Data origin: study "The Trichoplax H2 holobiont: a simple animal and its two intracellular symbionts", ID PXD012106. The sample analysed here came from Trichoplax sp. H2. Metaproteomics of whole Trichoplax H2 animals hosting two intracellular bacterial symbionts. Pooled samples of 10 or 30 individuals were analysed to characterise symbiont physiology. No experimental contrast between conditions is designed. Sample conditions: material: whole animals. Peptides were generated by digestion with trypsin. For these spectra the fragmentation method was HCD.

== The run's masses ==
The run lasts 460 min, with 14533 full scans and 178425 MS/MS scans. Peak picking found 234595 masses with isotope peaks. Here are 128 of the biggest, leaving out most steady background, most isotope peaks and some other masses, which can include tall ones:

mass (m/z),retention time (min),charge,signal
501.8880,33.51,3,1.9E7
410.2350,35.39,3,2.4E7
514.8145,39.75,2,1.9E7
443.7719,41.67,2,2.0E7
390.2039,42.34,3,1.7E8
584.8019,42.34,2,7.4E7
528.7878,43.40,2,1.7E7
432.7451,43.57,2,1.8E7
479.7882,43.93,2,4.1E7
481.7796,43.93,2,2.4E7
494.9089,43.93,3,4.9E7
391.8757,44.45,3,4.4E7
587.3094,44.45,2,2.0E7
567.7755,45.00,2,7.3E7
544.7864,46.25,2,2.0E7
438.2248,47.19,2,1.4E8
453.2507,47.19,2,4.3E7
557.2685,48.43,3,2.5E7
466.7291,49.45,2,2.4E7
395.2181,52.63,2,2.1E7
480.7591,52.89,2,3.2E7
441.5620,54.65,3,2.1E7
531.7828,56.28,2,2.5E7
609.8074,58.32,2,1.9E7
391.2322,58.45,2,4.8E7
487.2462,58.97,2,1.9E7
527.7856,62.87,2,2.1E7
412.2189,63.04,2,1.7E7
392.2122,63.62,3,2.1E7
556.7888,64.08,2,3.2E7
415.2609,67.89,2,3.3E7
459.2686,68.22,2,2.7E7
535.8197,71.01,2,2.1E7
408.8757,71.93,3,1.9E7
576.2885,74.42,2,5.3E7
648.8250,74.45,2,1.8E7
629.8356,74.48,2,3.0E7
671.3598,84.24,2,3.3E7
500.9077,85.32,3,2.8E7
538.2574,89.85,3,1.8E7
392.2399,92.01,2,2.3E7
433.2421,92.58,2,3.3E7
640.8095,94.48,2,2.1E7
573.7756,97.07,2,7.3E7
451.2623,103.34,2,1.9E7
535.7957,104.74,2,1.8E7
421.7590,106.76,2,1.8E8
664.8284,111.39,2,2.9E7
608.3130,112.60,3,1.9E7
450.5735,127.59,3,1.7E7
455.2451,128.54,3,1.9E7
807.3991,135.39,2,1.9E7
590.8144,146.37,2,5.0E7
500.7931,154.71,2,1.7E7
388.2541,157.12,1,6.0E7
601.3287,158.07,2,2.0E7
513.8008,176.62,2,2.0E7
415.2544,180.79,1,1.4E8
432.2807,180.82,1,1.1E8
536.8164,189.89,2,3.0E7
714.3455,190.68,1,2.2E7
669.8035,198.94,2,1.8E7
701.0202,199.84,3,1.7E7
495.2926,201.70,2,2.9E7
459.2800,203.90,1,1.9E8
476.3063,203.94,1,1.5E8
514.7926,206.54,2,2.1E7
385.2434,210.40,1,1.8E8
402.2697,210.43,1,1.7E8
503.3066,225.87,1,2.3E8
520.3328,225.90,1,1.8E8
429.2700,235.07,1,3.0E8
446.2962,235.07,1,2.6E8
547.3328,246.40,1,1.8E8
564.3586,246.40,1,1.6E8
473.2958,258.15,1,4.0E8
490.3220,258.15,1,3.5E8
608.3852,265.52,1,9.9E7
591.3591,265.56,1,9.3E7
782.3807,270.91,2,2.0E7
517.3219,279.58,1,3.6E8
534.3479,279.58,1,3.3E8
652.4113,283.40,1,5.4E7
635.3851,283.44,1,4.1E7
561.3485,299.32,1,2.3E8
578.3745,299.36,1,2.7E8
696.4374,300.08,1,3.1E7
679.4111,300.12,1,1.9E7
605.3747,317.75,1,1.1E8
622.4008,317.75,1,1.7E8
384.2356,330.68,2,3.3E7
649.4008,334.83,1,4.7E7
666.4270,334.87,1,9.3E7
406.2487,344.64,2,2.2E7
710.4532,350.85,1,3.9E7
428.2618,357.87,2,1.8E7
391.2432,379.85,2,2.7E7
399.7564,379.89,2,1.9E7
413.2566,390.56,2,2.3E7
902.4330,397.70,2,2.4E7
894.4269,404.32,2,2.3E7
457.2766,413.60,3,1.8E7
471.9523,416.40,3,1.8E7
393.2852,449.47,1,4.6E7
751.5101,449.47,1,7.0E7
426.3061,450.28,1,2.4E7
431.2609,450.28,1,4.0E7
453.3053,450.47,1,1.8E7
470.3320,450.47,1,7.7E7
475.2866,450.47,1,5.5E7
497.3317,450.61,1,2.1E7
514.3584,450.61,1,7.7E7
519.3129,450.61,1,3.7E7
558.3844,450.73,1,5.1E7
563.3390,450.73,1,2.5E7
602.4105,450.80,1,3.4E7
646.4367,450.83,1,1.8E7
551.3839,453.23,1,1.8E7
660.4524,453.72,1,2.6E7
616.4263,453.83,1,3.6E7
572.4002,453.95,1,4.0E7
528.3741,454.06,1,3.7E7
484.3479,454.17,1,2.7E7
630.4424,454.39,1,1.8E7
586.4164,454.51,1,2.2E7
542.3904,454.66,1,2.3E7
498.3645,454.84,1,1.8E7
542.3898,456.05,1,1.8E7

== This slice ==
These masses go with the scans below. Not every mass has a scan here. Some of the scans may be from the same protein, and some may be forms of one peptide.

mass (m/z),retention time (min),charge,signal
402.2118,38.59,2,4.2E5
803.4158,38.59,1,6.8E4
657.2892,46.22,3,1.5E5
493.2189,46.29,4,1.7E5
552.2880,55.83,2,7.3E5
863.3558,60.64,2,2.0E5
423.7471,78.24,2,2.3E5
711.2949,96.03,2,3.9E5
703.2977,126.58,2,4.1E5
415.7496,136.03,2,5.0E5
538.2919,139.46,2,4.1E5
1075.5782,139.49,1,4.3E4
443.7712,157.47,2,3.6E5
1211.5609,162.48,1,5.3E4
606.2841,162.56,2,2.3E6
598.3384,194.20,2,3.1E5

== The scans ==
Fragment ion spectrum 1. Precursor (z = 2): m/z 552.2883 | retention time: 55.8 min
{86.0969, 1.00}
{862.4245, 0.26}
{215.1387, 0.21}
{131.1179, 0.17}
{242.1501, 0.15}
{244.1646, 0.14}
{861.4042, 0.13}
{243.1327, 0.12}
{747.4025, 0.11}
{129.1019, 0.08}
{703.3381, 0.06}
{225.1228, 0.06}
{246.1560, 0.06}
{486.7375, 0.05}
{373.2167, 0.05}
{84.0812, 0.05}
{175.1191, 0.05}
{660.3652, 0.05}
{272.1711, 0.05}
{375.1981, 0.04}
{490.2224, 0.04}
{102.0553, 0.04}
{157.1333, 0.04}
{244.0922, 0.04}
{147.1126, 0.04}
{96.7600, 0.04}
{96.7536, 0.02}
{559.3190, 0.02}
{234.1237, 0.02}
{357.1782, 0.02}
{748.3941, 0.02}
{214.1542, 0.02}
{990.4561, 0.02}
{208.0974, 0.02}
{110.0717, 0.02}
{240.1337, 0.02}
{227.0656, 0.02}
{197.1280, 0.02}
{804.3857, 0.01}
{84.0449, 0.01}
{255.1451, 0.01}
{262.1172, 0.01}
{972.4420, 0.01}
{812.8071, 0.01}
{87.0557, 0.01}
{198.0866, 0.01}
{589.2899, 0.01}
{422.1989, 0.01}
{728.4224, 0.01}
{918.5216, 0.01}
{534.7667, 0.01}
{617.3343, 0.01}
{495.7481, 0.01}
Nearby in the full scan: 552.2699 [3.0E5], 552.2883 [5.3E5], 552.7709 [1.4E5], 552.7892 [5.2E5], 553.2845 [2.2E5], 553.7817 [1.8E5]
Putative IDs:
1. LQDSTEAALR 99%
Identified fragments: 175.1191: y1; 559.3190: y5; 660.3652: y6; 747.4025: y7; 862.4245: y8; 495.7481: y9²⁺; 242.1501: b2; 357.1782: b3; 486.7375: y9-H2O²⁺; 225.1228: b2-NH3; 214.1542: a2; 244.0922: internal QD; 84.0449: imm(E-H2O); 86.0969: imm(L/I); 102.0553: imm(E)
Probable second peptide in the scan: LEGTNVDEAR, 2+, precursor 552.27. Ions: 243.1327: b2; 246.1560: y2; 375.1981: y3; 490.2224: y4; 703.3381: y6; 804.3857: y7; 861.4042: y8; 990.4561: y9

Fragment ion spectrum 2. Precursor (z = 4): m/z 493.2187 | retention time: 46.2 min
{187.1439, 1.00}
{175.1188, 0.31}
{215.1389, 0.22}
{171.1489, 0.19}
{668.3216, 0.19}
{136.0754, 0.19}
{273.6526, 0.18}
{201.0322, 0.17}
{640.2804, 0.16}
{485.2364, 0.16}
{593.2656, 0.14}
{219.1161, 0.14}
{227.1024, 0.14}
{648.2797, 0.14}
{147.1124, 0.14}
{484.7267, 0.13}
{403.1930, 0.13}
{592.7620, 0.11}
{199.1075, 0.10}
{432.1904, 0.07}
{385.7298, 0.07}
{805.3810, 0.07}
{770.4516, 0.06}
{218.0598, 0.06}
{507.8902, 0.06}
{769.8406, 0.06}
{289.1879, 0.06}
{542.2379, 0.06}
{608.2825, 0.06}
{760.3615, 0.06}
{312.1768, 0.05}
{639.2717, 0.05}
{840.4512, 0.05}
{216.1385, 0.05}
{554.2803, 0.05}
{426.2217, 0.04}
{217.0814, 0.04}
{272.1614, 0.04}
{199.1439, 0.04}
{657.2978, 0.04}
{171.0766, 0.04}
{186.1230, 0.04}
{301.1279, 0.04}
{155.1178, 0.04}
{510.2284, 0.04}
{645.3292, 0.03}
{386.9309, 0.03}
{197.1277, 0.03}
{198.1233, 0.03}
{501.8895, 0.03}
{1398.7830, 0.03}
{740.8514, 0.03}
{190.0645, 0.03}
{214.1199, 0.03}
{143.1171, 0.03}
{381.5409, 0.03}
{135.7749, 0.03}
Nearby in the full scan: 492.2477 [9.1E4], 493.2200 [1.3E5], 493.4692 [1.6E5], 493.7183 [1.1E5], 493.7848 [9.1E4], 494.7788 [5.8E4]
Putative IDs:
1. TLGC[Carbamidomethyl]PEQTDYHNQNHR 99%
Identified fragments: 175.1188: y1; 312.1768: y2; 426.2217: y3; 554.2803: y4; 668.3216: y5; 805.3810: y6; 403.1930: y6²⁺; 484.7267: y7²⁺; 542.2379: y8²⁺; 592.7620: y9²⁺; 769.8406: y12²⁺; 215.1389: b2; 272.1614: b3; 432.1904: b4; 648.2797: y10-NH3²⁺; 197.1277: b2-H2O; 640.2804: b6-H2O; 187.1439: a2; 190.0645: internal GC[Carbamidomethyl]-CO; 199.1075: internal PE-CO; 217.0814: internal TD; 218.0598: internal GC[Carbamidomethyl]; 227.1024: internal PE; 301.1279: internal YH; 136.0754: imm(Y); 593.2656: y9²⁺ 13C

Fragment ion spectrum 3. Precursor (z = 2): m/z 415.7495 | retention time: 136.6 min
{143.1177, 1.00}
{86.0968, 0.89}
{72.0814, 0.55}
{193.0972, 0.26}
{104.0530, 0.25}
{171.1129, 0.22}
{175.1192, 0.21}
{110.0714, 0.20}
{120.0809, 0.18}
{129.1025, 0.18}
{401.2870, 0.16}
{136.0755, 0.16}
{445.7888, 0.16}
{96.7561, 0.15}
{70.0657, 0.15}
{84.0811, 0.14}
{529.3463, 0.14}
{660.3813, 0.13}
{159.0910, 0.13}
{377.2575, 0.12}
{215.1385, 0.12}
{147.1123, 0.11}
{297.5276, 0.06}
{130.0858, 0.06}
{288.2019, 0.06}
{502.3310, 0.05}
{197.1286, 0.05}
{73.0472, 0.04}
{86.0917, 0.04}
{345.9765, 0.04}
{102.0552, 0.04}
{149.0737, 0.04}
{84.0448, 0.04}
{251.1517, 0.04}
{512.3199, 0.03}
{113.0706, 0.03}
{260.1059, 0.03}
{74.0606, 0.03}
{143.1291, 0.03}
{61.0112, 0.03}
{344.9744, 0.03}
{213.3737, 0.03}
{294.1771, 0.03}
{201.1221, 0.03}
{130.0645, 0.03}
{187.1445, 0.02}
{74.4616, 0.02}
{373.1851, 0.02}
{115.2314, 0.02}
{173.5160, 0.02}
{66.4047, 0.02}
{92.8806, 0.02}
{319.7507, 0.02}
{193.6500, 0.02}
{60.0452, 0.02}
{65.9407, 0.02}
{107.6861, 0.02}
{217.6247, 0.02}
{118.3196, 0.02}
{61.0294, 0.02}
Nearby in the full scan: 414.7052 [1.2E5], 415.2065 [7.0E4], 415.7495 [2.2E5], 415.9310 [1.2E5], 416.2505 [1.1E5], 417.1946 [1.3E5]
Putative IDs:
1. AVMQLIR 98%
Identified fragments: 175.1192: y1; 288.2019: y2; 401.2870: y3; 529.3463: y4; 660.3813: y5; 171.1129: b2; 512.3199: y4-NH3; 143.1177: a2; 260.1059: internal MQ; 72.0814: imm(V); 84.0448: imm(Q-NH3); 86.0968: imm(L/I); 104.0530: imm(M)

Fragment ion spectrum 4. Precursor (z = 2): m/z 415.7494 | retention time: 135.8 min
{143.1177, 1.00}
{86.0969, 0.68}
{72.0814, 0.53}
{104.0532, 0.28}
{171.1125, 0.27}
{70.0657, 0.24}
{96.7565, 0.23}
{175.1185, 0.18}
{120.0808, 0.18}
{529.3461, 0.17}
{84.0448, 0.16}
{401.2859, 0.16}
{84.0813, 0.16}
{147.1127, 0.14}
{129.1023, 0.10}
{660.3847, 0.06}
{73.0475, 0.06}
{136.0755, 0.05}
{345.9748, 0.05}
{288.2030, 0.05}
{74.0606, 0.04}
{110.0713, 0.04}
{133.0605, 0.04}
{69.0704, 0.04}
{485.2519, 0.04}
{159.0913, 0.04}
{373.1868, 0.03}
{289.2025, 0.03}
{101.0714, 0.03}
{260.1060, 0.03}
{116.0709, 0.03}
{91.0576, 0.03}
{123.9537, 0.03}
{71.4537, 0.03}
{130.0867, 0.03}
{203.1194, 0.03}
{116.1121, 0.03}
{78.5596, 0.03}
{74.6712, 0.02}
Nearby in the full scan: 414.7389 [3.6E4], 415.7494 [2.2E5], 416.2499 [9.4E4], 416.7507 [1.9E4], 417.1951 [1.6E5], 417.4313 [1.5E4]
The same precursor as scan 3. The peaks in common include that scan's b2, y1, y2, y3, y4 and y5.
Putative IDs:
1. AVMQLIR 98%
Identified fragments: 175.1185: y1; 288.2030: y2; 401.2859: y3; 529.3461: y4; 660.3847: y5; 171.1125: b2; 143.1177: a2; 260.1060: internal MQ; 373.1868: internal MQL; 72.0814: imm(V); 84.0448: imm(Q-NH3); 86.0969: imm(L/I); 101.0714: imm(Q); 104.0532: imm(M)

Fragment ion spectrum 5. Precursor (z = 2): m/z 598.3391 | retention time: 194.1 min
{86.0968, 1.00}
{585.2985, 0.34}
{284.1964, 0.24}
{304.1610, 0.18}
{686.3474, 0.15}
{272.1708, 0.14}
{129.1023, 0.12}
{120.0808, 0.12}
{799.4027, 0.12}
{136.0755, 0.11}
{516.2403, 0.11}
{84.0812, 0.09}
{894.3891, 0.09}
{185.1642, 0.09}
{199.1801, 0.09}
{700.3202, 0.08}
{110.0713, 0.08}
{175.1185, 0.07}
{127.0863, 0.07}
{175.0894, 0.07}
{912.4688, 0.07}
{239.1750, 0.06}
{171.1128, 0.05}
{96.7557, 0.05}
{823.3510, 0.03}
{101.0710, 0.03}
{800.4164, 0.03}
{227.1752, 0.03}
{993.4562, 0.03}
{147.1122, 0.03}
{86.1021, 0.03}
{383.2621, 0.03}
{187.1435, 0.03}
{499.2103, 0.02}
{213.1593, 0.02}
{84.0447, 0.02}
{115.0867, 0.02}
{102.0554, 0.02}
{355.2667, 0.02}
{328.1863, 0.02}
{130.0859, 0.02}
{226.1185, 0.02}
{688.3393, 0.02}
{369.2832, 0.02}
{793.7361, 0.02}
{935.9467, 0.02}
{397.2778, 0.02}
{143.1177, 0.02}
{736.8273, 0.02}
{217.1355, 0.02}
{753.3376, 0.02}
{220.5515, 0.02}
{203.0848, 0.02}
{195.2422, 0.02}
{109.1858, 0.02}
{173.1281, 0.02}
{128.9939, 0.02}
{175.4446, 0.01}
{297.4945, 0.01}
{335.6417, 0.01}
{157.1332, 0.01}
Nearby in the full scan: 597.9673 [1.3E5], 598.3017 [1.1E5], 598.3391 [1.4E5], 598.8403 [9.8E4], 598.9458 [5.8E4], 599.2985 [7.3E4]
Putative IDs:
1. LGILVDPSEPR 99%
Identified fragments: 175.1185: y1; 272.1708: y2; 585.2985: y5; 700.3202: y6; 799.4027: y7; 912.4688: y8; 171.1128: b2; 284.1964: b3; 397.2778: b4; 143.1177: a2; 369.2832: a4; 185.1642: internal LV-CO; 199.1801: internal IL-CO; 213.1593: internal LV; 227.1752: internal IL; 328.1863: internal LVD; 383.2621: internal GILV; 84.0447: imm(E-H2O); 86.0968: imm(L/I); 102.0554: imm(E)

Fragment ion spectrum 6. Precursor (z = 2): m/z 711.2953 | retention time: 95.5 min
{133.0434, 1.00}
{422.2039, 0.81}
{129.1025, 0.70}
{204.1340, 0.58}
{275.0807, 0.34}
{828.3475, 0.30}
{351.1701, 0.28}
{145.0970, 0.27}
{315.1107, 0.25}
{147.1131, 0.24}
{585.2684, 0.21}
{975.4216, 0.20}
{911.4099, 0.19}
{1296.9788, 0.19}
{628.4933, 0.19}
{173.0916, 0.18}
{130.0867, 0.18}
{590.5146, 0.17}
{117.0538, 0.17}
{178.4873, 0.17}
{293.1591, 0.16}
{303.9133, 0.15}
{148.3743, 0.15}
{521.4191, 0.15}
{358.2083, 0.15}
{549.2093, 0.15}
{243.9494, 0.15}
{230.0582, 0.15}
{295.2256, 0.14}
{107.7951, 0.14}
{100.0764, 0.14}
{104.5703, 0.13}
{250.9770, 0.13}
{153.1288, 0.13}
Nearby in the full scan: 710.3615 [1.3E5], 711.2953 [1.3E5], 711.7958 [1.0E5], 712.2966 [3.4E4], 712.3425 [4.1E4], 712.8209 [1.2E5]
Putative IDs:
1. ATC[Carbamidomethyl]NFDQYAM[Oxidation]GK 99%
Identified fragments: 147.1131: y1; 204.1340: y2; 351.1701: y3; 422.2039: y4; 585.2684: y5; 828.3475: y7; 975.4216: y8; 173.0916: b2; 129.1025: y1-H2O; 130.0867: y1-NH3; 358.2083: y4-CH4SO; 315.1107: b3-H2O; 145.0970: a2; 275.0807: internal C[Carbamidomethyl]N; 133.0434: imm(C(cam))

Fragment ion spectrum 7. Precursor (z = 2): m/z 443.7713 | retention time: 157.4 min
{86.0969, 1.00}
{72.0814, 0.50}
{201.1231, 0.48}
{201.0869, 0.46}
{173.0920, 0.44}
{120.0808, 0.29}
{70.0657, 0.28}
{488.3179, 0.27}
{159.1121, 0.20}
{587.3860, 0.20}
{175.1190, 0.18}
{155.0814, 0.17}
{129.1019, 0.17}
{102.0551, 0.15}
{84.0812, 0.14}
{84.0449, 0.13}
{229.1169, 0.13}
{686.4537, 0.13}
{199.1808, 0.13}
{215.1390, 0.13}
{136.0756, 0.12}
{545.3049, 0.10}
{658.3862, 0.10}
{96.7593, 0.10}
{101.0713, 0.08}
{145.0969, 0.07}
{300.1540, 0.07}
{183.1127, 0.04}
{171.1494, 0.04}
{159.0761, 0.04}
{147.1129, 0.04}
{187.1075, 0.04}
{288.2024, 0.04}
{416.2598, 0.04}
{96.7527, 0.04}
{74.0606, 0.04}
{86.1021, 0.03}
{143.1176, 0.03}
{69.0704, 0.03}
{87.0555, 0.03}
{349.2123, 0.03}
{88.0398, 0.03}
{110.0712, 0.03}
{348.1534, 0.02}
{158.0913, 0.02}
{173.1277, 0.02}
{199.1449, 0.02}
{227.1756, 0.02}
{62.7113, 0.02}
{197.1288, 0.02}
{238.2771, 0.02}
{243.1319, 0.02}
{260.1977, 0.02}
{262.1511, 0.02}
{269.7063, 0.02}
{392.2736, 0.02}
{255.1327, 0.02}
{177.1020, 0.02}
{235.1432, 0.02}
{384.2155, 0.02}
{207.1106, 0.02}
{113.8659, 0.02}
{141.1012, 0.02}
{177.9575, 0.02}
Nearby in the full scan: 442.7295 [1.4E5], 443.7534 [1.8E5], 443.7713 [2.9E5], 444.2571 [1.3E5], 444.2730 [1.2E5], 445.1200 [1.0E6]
Putative IDs:
1. AEVVSLLR 98%
Identified fragments: 175.1190: y1; 288.2024: y2; 488.3179: y4; 587.3860: y5; 686.4537: y6; 201.0869: b2; 300.1540: b3; 158.0913: y1-NH3; 173.0920: a2; 159.1121: internal VS-CO; 171.1494: internal VV-CO; 173.1277: internal SL-CO; 183.1127: internal SL-H2O; 187.1075: internal VS; 199.1449: internal VV; 199.1808: internal LL-CO; 201.1231: internal SL; 227.1756: internal LL; 229.1169: internal EV; 72.0814: imm(V); 84.0449: imm(E-H2O); 86.0969: imm(L/I); 102.0551: imm(E)

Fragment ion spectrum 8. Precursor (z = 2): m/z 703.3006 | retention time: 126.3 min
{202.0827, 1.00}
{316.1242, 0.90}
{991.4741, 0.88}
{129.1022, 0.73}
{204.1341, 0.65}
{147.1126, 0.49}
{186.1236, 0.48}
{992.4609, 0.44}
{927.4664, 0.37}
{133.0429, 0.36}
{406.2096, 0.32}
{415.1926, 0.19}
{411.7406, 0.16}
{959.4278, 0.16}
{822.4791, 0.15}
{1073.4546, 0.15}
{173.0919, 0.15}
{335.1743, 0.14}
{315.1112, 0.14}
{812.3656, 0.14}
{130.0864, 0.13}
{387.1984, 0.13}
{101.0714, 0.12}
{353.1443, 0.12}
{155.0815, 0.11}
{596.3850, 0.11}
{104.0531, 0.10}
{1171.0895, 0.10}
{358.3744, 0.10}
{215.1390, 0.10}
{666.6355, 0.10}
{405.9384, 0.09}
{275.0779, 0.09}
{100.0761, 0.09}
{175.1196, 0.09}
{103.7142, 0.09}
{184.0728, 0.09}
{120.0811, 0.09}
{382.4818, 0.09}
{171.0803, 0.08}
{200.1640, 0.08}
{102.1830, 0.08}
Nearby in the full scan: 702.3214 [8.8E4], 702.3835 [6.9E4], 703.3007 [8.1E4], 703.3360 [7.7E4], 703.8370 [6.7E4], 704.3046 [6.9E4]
Relative to scan 6, this peptide measures about 15.99 Da lighter. The peaks in common include scan 6's b2, y1 and y2. Shifted by that mass: scan 6's y3 to 335.1743, y4 to 406.2096, y7 to 812.3656, y8 to 959.4278.
Putative IDs:
1. ATC[Carbamidomethyl]NFDQYAMGK 99%
Identified fragments: 147.1126: y1; 204.1341: y2; 335.1743: y3; 406.2096: y4; 812.3656: y7; 959.4278: y8; 173.0919: b2; 129.1022: y1-H2O; 130.0864: y1-NH3; 186.1236: y2-H2O; 155.0815: b2-H2O; 315.1112: b3-H2O; 101.0714: imm(Q); 104.0531: imm(M); 120.0811: imm(F); 133.0429: imm(C(cam))

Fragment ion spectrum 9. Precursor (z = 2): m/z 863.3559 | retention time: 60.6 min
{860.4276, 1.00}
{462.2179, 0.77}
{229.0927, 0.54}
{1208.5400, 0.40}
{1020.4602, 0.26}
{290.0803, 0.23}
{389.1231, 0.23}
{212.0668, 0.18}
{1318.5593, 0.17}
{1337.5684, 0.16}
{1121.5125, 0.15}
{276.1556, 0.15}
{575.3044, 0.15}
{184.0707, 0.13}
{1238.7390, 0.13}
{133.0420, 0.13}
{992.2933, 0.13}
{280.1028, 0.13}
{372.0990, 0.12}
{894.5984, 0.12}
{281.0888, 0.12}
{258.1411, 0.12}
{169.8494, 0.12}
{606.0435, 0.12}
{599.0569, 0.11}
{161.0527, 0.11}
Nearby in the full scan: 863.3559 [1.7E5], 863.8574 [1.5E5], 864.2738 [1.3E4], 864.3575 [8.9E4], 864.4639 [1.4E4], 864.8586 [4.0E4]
Putative IDs:
1. NNC[Carbamidomethyl]ESTC[Carbamidomethyl]PSTIGEEK 99%
Identified fragments: 276.1556: y2; 462.2179: y4; 575.3044: y5; 860.4276: y8; 1020.4602: y9; 1121.5125: y10; 1208.5400: y11; 1337.5684: y12; 229.0927: b2; 389.1231: b3; 258.1411: y2-H2O; 212.0668: b2-NH3; 372.0990: b3-NH3; 290.0803: internal C[Carbamidomethyl]E; 133.0420: imm(C(cam))

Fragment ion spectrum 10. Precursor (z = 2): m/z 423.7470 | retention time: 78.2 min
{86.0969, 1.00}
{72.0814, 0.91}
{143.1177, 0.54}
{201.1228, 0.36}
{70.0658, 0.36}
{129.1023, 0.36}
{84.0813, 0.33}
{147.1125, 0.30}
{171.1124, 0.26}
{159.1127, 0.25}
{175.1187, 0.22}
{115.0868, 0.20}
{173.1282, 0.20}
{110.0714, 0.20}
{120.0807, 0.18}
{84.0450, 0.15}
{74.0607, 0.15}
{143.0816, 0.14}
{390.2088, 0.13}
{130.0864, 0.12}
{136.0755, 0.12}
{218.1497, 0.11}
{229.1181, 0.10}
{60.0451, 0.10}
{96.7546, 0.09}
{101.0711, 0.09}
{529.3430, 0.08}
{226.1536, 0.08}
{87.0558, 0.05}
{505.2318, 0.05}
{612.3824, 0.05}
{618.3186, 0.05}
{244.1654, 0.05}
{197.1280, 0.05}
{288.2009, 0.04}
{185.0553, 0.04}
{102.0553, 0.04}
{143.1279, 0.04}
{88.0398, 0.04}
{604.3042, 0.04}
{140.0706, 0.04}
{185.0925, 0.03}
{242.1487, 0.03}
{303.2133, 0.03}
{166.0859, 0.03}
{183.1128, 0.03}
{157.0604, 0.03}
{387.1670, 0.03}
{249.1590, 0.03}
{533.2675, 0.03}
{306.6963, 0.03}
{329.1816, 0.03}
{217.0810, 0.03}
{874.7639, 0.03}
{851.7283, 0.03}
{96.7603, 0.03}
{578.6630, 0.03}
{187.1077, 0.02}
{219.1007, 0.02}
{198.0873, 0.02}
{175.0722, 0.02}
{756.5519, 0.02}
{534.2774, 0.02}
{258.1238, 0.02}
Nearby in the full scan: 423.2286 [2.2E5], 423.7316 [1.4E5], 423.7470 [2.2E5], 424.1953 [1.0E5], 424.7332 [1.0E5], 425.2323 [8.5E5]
Relative to scan 3, the neutral mass is about 16.00 Da heavier. The peaks in common include that scan's b2, y1, y2 and y4.
Putative IDs:
1. AVM[Oxidation]QLIR 90%
Identified fragments: 175.1187: y1; 288.2009: y2; 529.3430: y4; 171.1124: b2; 612.3824: y5-CH4SO; 143.1177: a2; 72.0814: imm(V); 84.0450: imm(Q-NH3); 86.0969: imm(L/I); 101.0711: imm(Q)

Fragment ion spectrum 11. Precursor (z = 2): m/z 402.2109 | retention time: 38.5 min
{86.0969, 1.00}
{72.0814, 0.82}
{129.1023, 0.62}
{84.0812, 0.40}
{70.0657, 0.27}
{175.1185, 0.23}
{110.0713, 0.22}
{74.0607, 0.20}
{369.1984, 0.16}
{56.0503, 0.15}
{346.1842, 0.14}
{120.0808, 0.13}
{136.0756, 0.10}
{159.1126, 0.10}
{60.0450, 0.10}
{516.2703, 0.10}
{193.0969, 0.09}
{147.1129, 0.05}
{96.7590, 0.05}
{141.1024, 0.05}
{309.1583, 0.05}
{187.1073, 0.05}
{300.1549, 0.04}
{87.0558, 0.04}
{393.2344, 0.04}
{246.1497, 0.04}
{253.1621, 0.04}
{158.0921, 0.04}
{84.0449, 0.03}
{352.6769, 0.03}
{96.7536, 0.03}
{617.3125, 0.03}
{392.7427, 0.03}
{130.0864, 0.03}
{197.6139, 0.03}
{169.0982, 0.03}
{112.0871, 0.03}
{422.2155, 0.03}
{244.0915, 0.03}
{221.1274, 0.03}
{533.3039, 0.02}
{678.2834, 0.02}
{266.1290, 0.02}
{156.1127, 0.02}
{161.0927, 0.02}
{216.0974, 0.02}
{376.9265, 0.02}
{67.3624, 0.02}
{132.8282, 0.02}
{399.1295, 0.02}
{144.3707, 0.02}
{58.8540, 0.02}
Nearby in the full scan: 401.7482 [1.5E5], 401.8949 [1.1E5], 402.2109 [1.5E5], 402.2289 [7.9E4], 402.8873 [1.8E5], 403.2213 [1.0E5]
Putative IDs:
1. VSTFGHR 99%
Identified fragments: 175.1185: y1; 369.1984: y3; 516.2703: y4; 617.3125: y5; 309.1583: y5²⁺; 352.6769: y6²⁺; 187.1073: b2; 158.0921: y1-NH3; 300.1549: y5-H2O²⁺; 169.0982: b2-H2O; 159.1126: a2; 60.0450: imm(S); 72.0814: imm(V); 74.0607: imm(T); 110.0713: imm(H); 112.0871: imm(R-NH3); 120.0808: imm(F)

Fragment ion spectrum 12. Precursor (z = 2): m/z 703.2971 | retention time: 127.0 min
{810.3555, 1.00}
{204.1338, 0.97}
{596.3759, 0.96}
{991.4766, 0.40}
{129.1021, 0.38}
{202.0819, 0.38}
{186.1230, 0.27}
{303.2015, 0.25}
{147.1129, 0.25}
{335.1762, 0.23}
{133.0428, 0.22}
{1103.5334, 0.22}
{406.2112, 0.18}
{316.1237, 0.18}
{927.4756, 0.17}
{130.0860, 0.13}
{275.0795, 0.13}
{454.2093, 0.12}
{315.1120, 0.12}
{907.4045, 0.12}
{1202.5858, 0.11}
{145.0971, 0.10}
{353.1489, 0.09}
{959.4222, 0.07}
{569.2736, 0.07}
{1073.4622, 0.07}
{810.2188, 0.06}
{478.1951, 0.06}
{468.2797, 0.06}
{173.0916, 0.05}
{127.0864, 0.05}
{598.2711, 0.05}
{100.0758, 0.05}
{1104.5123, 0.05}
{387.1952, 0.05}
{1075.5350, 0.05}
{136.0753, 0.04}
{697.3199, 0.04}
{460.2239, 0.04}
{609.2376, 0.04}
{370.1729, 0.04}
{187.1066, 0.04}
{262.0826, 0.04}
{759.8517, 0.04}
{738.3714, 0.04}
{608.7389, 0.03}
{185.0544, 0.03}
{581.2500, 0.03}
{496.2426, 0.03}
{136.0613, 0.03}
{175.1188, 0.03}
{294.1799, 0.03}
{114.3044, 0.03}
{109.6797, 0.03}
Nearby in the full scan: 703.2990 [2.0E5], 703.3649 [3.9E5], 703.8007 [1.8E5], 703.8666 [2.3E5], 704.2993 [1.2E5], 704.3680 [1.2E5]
The same precursor as scan 8. Shared peaks include scan 8's b2, y1, y2, y3, y4 and y8.
Putative IDs:
1. ATC[Carbamidomethyl]NFDQYAMGK 99%
Identified fragments: 147.1129: y1; 204.1338: y2; 335.1762: y3; 406.2112: y4; 569.2736: y5; 697.3199: y6; 959.4222: y8; 1073.4622: y9; 173.0916: b2; 129.1021: y1-H2O; 130.0860: y1-NH3; 186.1230: y2-H2O; 187.1066: y2-NH3; 608.7389: y10-NH3²⁺; 315.1120: b3-H2O; 145.0971: a2; 478.1951: internal DQYA; 133.0428: imm(C(cam)); 136.0753: imm(Y); 609.2376: y10-NH3²⁺ 13C

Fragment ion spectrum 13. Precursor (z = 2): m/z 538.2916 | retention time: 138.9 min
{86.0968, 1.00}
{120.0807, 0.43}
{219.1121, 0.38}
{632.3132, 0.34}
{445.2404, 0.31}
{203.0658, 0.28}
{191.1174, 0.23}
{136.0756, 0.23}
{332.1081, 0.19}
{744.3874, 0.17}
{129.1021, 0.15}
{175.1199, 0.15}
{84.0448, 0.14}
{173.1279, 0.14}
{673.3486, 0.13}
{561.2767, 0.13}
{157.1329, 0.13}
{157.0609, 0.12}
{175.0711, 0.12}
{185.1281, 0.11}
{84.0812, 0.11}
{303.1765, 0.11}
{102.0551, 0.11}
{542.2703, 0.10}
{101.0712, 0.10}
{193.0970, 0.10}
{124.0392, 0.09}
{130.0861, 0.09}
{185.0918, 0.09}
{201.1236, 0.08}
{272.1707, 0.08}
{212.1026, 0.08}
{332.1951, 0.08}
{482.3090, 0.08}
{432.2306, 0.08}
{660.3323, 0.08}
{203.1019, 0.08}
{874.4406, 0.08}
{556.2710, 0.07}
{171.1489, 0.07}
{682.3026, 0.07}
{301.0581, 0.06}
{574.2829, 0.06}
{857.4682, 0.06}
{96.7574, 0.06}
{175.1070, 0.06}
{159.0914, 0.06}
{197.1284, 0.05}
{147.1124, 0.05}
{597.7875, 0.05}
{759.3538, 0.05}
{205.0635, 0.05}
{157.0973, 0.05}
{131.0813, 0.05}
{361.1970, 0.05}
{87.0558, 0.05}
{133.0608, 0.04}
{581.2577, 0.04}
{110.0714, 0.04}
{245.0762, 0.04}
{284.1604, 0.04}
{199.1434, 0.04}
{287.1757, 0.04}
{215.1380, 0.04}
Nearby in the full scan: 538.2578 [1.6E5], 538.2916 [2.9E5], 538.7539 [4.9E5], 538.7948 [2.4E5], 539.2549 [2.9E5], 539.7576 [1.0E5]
Putative IDs:
1. FAIAVEPSNK 99%
Identified fragments: 147.1124: y1; 445.2404: y4; 574.2829: y5; 673.3486: y6; 744.3874: y7; 857.4682: y8; 219.1121: b2; 332.1951: b3; 129.1021: y1-H2O; 130.0861: y1-NH3; 556.2710: y5-H2O; 191.1174: a2; 84.0448: imm(E-H2O); 84.0812: imm(K-NH3); 86.0968: imm(L/I); 87.0558: imm(N); 102.0551: imm(E); 120.0807: imm(F)
Probable second peptide in the scan: SDELAEAWR, 2+, precursor 538.75. Ions: 175.1199: y1; 203.0658: b2; 332.1081: b3; 361.1970: y2; 432.2306: y3; 561.2767: y4; 632.3132: y5; 874.4406: y7

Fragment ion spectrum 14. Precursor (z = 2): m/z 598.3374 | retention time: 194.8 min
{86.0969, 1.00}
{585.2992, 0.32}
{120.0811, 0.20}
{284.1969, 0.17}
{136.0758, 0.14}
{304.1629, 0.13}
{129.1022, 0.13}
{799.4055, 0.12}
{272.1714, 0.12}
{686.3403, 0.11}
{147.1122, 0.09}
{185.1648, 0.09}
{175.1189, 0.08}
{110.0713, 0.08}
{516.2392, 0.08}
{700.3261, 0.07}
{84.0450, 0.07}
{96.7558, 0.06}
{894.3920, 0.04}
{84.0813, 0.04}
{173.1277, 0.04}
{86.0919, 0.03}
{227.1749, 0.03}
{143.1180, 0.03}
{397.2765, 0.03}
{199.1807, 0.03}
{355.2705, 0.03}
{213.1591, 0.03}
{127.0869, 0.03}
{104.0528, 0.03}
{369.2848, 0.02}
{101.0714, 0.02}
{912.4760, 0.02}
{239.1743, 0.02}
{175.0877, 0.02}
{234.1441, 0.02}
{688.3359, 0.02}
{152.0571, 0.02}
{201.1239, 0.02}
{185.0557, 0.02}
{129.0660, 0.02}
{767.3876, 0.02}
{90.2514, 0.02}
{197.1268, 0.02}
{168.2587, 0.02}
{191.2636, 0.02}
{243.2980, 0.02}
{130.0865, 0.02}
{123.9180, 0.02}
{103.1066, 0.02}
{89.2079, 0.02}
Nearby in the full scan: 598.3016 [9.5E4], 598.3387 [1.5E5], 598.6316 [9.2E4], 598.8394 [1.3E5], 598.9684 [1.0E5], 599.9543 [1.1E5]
Same precursor as scan 5. The peaks in common include scan 5's b3, b4, y1, y2, y5, y6 and y8.
Putative IDs:
1. LGILVDPSEPR 99%
Identified fragments: 175.1189: y1; 272.1714: y2; 585.2992: y5; 700.3261: y6; 912.4760: y8; 284.1969: b3; 397.2765: b4; 143.1180: a2; 369.2848: a4; 185.1648: internal LV-CO; 199.1807: internal IL-CO; 213.1591: internal LV; 227.1749: internal IL; 84.0450: imm(E-H2O); 86.0969: imm(L/I)

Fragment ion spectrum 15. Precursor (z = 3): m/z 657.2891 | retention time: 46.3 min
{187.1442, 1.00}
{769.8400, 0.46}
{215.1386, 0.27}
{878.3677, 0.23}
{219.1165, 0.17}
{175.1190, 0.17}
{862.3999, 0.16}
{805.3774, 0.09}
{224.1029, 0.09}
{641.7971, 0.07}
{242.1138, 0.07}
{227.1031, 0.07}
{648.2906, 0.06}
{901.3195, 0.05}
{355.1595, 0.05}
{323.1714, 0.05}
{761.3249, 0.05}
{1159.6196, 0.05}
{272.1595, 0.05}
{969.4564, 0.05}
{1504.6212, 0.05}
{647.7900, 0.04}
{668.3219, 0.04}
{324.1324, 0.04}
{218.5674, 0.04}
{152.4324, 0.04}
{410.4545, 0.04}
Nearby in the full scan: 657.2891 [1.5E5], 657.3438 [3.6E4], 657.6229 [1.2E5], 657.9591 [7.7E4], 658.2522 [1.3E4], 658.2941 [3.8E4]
The same neutral mass as scan 2, in a different charge state and at about the same time. Shared peaks include that scan's b2, b3, y1, y5, y6 and y12²⁺.
Putative IDs:
1. TLGC[Carbamidomethyl]PEQTDYHNQNHR 90%
Identified fragments: 175.1190: y1; 668.3219: y5; 805.3774: y6; 769.8400: y12²⁺; 878.3677: y14²⁺; 215.1386: b2; 272.1595: b3; 647.7900: y10-H2O²⁺; 761.3249: y12-NH3²⁺; 187.1442: a2; 227.1031: internal PE; 355.1595: internal PEQ; 648.2906: y10-H2O²⁺ 13C

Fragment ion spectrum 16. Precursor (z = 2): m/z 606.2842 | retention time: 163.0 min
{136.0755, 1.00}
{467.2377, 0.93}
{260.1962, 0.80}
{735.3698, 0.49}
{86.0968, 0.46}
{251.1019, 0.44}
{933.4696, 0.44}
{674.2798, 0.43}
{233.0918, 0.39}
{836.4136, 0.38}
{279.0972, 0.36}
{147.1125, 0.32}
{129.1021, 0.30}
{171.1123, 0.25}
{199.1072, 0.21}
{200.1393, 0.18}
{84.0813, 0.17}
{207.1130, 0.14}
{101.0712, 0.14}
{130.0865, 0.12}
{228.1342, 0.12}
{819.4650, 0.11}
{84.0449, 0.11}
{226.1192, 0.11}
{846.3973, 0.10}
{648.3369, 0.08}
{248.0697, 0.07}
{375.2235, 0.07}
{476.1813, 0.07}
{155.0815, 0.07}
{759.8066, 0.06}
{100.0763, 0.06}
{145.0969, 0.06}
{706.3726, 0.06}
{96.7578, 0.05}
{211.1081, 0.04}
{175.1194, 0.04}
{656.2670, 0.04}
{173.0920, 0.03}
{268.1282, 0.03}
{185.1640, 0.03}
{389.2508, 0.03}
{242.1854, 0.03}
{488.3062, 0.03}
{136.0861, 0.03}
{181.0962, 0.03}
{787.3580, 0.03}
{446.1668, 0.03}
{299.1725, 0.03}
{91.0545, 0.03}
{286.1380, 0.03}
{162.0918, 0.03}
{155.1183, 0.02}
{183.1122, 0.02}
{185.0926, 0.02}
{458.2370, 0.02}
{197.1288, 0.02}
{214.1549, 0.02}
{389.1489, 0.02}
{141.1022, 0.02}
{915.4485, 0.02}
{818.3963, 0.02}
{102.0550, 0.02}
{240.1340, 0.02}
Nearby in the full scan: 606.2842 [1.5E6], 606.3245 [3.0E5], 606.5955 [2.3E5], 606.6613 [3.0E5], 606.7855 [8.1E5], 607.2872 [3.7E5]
Putative IDs:
1. YDPTSC[Carbamidomethyl]LDIK 99%
Identified fragments: 147.1125: y1; 260.1962: y2; 375.2235: y3; 488.3062: y4; 648.3369: y5; 735.3698: y6; 836.4136: y7; 933.4696: y8; 467.2377: y8²⁺; 279.0972: b2; 129.1021: y1-H2O; 130.0865: y1-NH3; 242.1854: y2-H2O; 458.2370: y8-H2O²⁺; 251.1019: a2; 171.1123: internal PT-CO; 181.0962: internal PT-H2O; 199.1072: internal PT; 248.0697: internal SC[Carbamidomethyl]; 268.1282: internal PTS-H2O; 286.1380: internal PTS; 389.1489: internal C[Carbamidomethyl]LD; 446.1668: internal PTSC[Carbamidomethyl]; 476.1813: internal SC[Carbamidomethyl]LD; 674.2798: internal PTSC[Carbamidomethyl]LD; 84.0813: imm(K-NH3); 86.0968: imm(L/I); 136.0755: imm(Y)

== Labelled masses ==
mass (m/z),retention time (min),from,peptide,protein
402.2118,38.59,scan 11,VSTFGHR,Fibrinogen C-terminal domain-containing protein (B3S6P1)
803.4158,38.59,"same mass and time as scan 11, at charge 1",VSTFGHR,Fibrinogen C-terminal domain-containing protein (B3S6P1)
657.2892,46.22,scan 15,TLGC[Carbamidomethyl]PEQTDYHNQNHR,Metallo-beta-lactamase domain-containing protein (B3RT69)
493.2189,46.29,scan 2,TLGC[Carbamidomethyl]PEQTDYHNQNHR,Metallo-beta-lactamase domain-containing protein (B3RT69)
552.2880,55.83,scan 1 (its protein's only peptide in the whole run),LQDSTEAALR,VWFA domain-containing protein (B3S1D4) (rests on one peptide)
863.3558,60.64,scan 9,NNC[Carbamidomethyl]ESTC[Carbamidomethyl]PSTIGEEK,Metallo-beta-lactamase domain-containing protein (B3RT69)
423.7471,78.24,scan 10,AVM[Oxidation]QLIR,Fibrinogen C-terminal domain-containing protein (B3S6P1)
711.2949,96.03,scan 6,ATC[Carbamidomethyl]NFDQYAM[Oxidation]GK,Fibrinogen C-terminal domain-containing protein (B3S6P1)
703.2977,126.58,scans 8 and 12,ATC[Carbamidomethyl]NFDQYAMGK,Fibrinogen C-terminal domain-containing protein (B3S6P1)
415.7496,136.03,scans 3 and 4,AVMQLIR,Fibrinogen C-terminal domain-containing protein (B3S6P1)
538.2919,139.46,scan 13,FAIAVEPSNK,Metallo-beta-lactamase domain-containing protein (B3RT69)
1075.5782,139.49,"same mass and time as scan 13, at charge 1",FAIAVEPSNK,Metallo-beta-lactamase domain-containing protein (B3RT69)
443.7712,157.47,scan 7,AEVVSLLR,Metallo-beta-lactamase domain-containing protein (B3RT69)
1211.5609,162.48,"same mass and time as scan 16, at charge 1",YDPTSC[Carbamidomethyl]LDIK,Fibrinogen C-terminal domain-containing protein (B3S6P1)
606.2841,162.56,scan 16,YDPTSC[Carbamidomethyl]LDIK,Fibrinogen C-terminal domain-containing protein (B3S6P1)
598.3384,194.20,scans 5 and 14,LGILVDPSEPR,Metallo-beta-lactamase domain-containing protein (B3RT69)

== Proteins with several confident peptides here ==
- Scans 2, 5, 7, 9, 13, 14 and 15: 5 peptides of Metallo-beta-lactamase domain-containing protein (TRIADDRAFT_54858, B3RT69, Trichoplax adhaerens). These scans cover residues 94-104, 252-261, 275-289 and 305-328 of its 337 residues.
- Scans 3, 4, 6, 8, 10, 11, 12 and 16: 4 peptides of Fibrinogen C-terminal domain-containing protein (TRIADDRAFT_59875, B3S6P1, Trichoplax adhaerens). These scans cover residues 32-41, 126-132 and 142-160 of its 276 residues.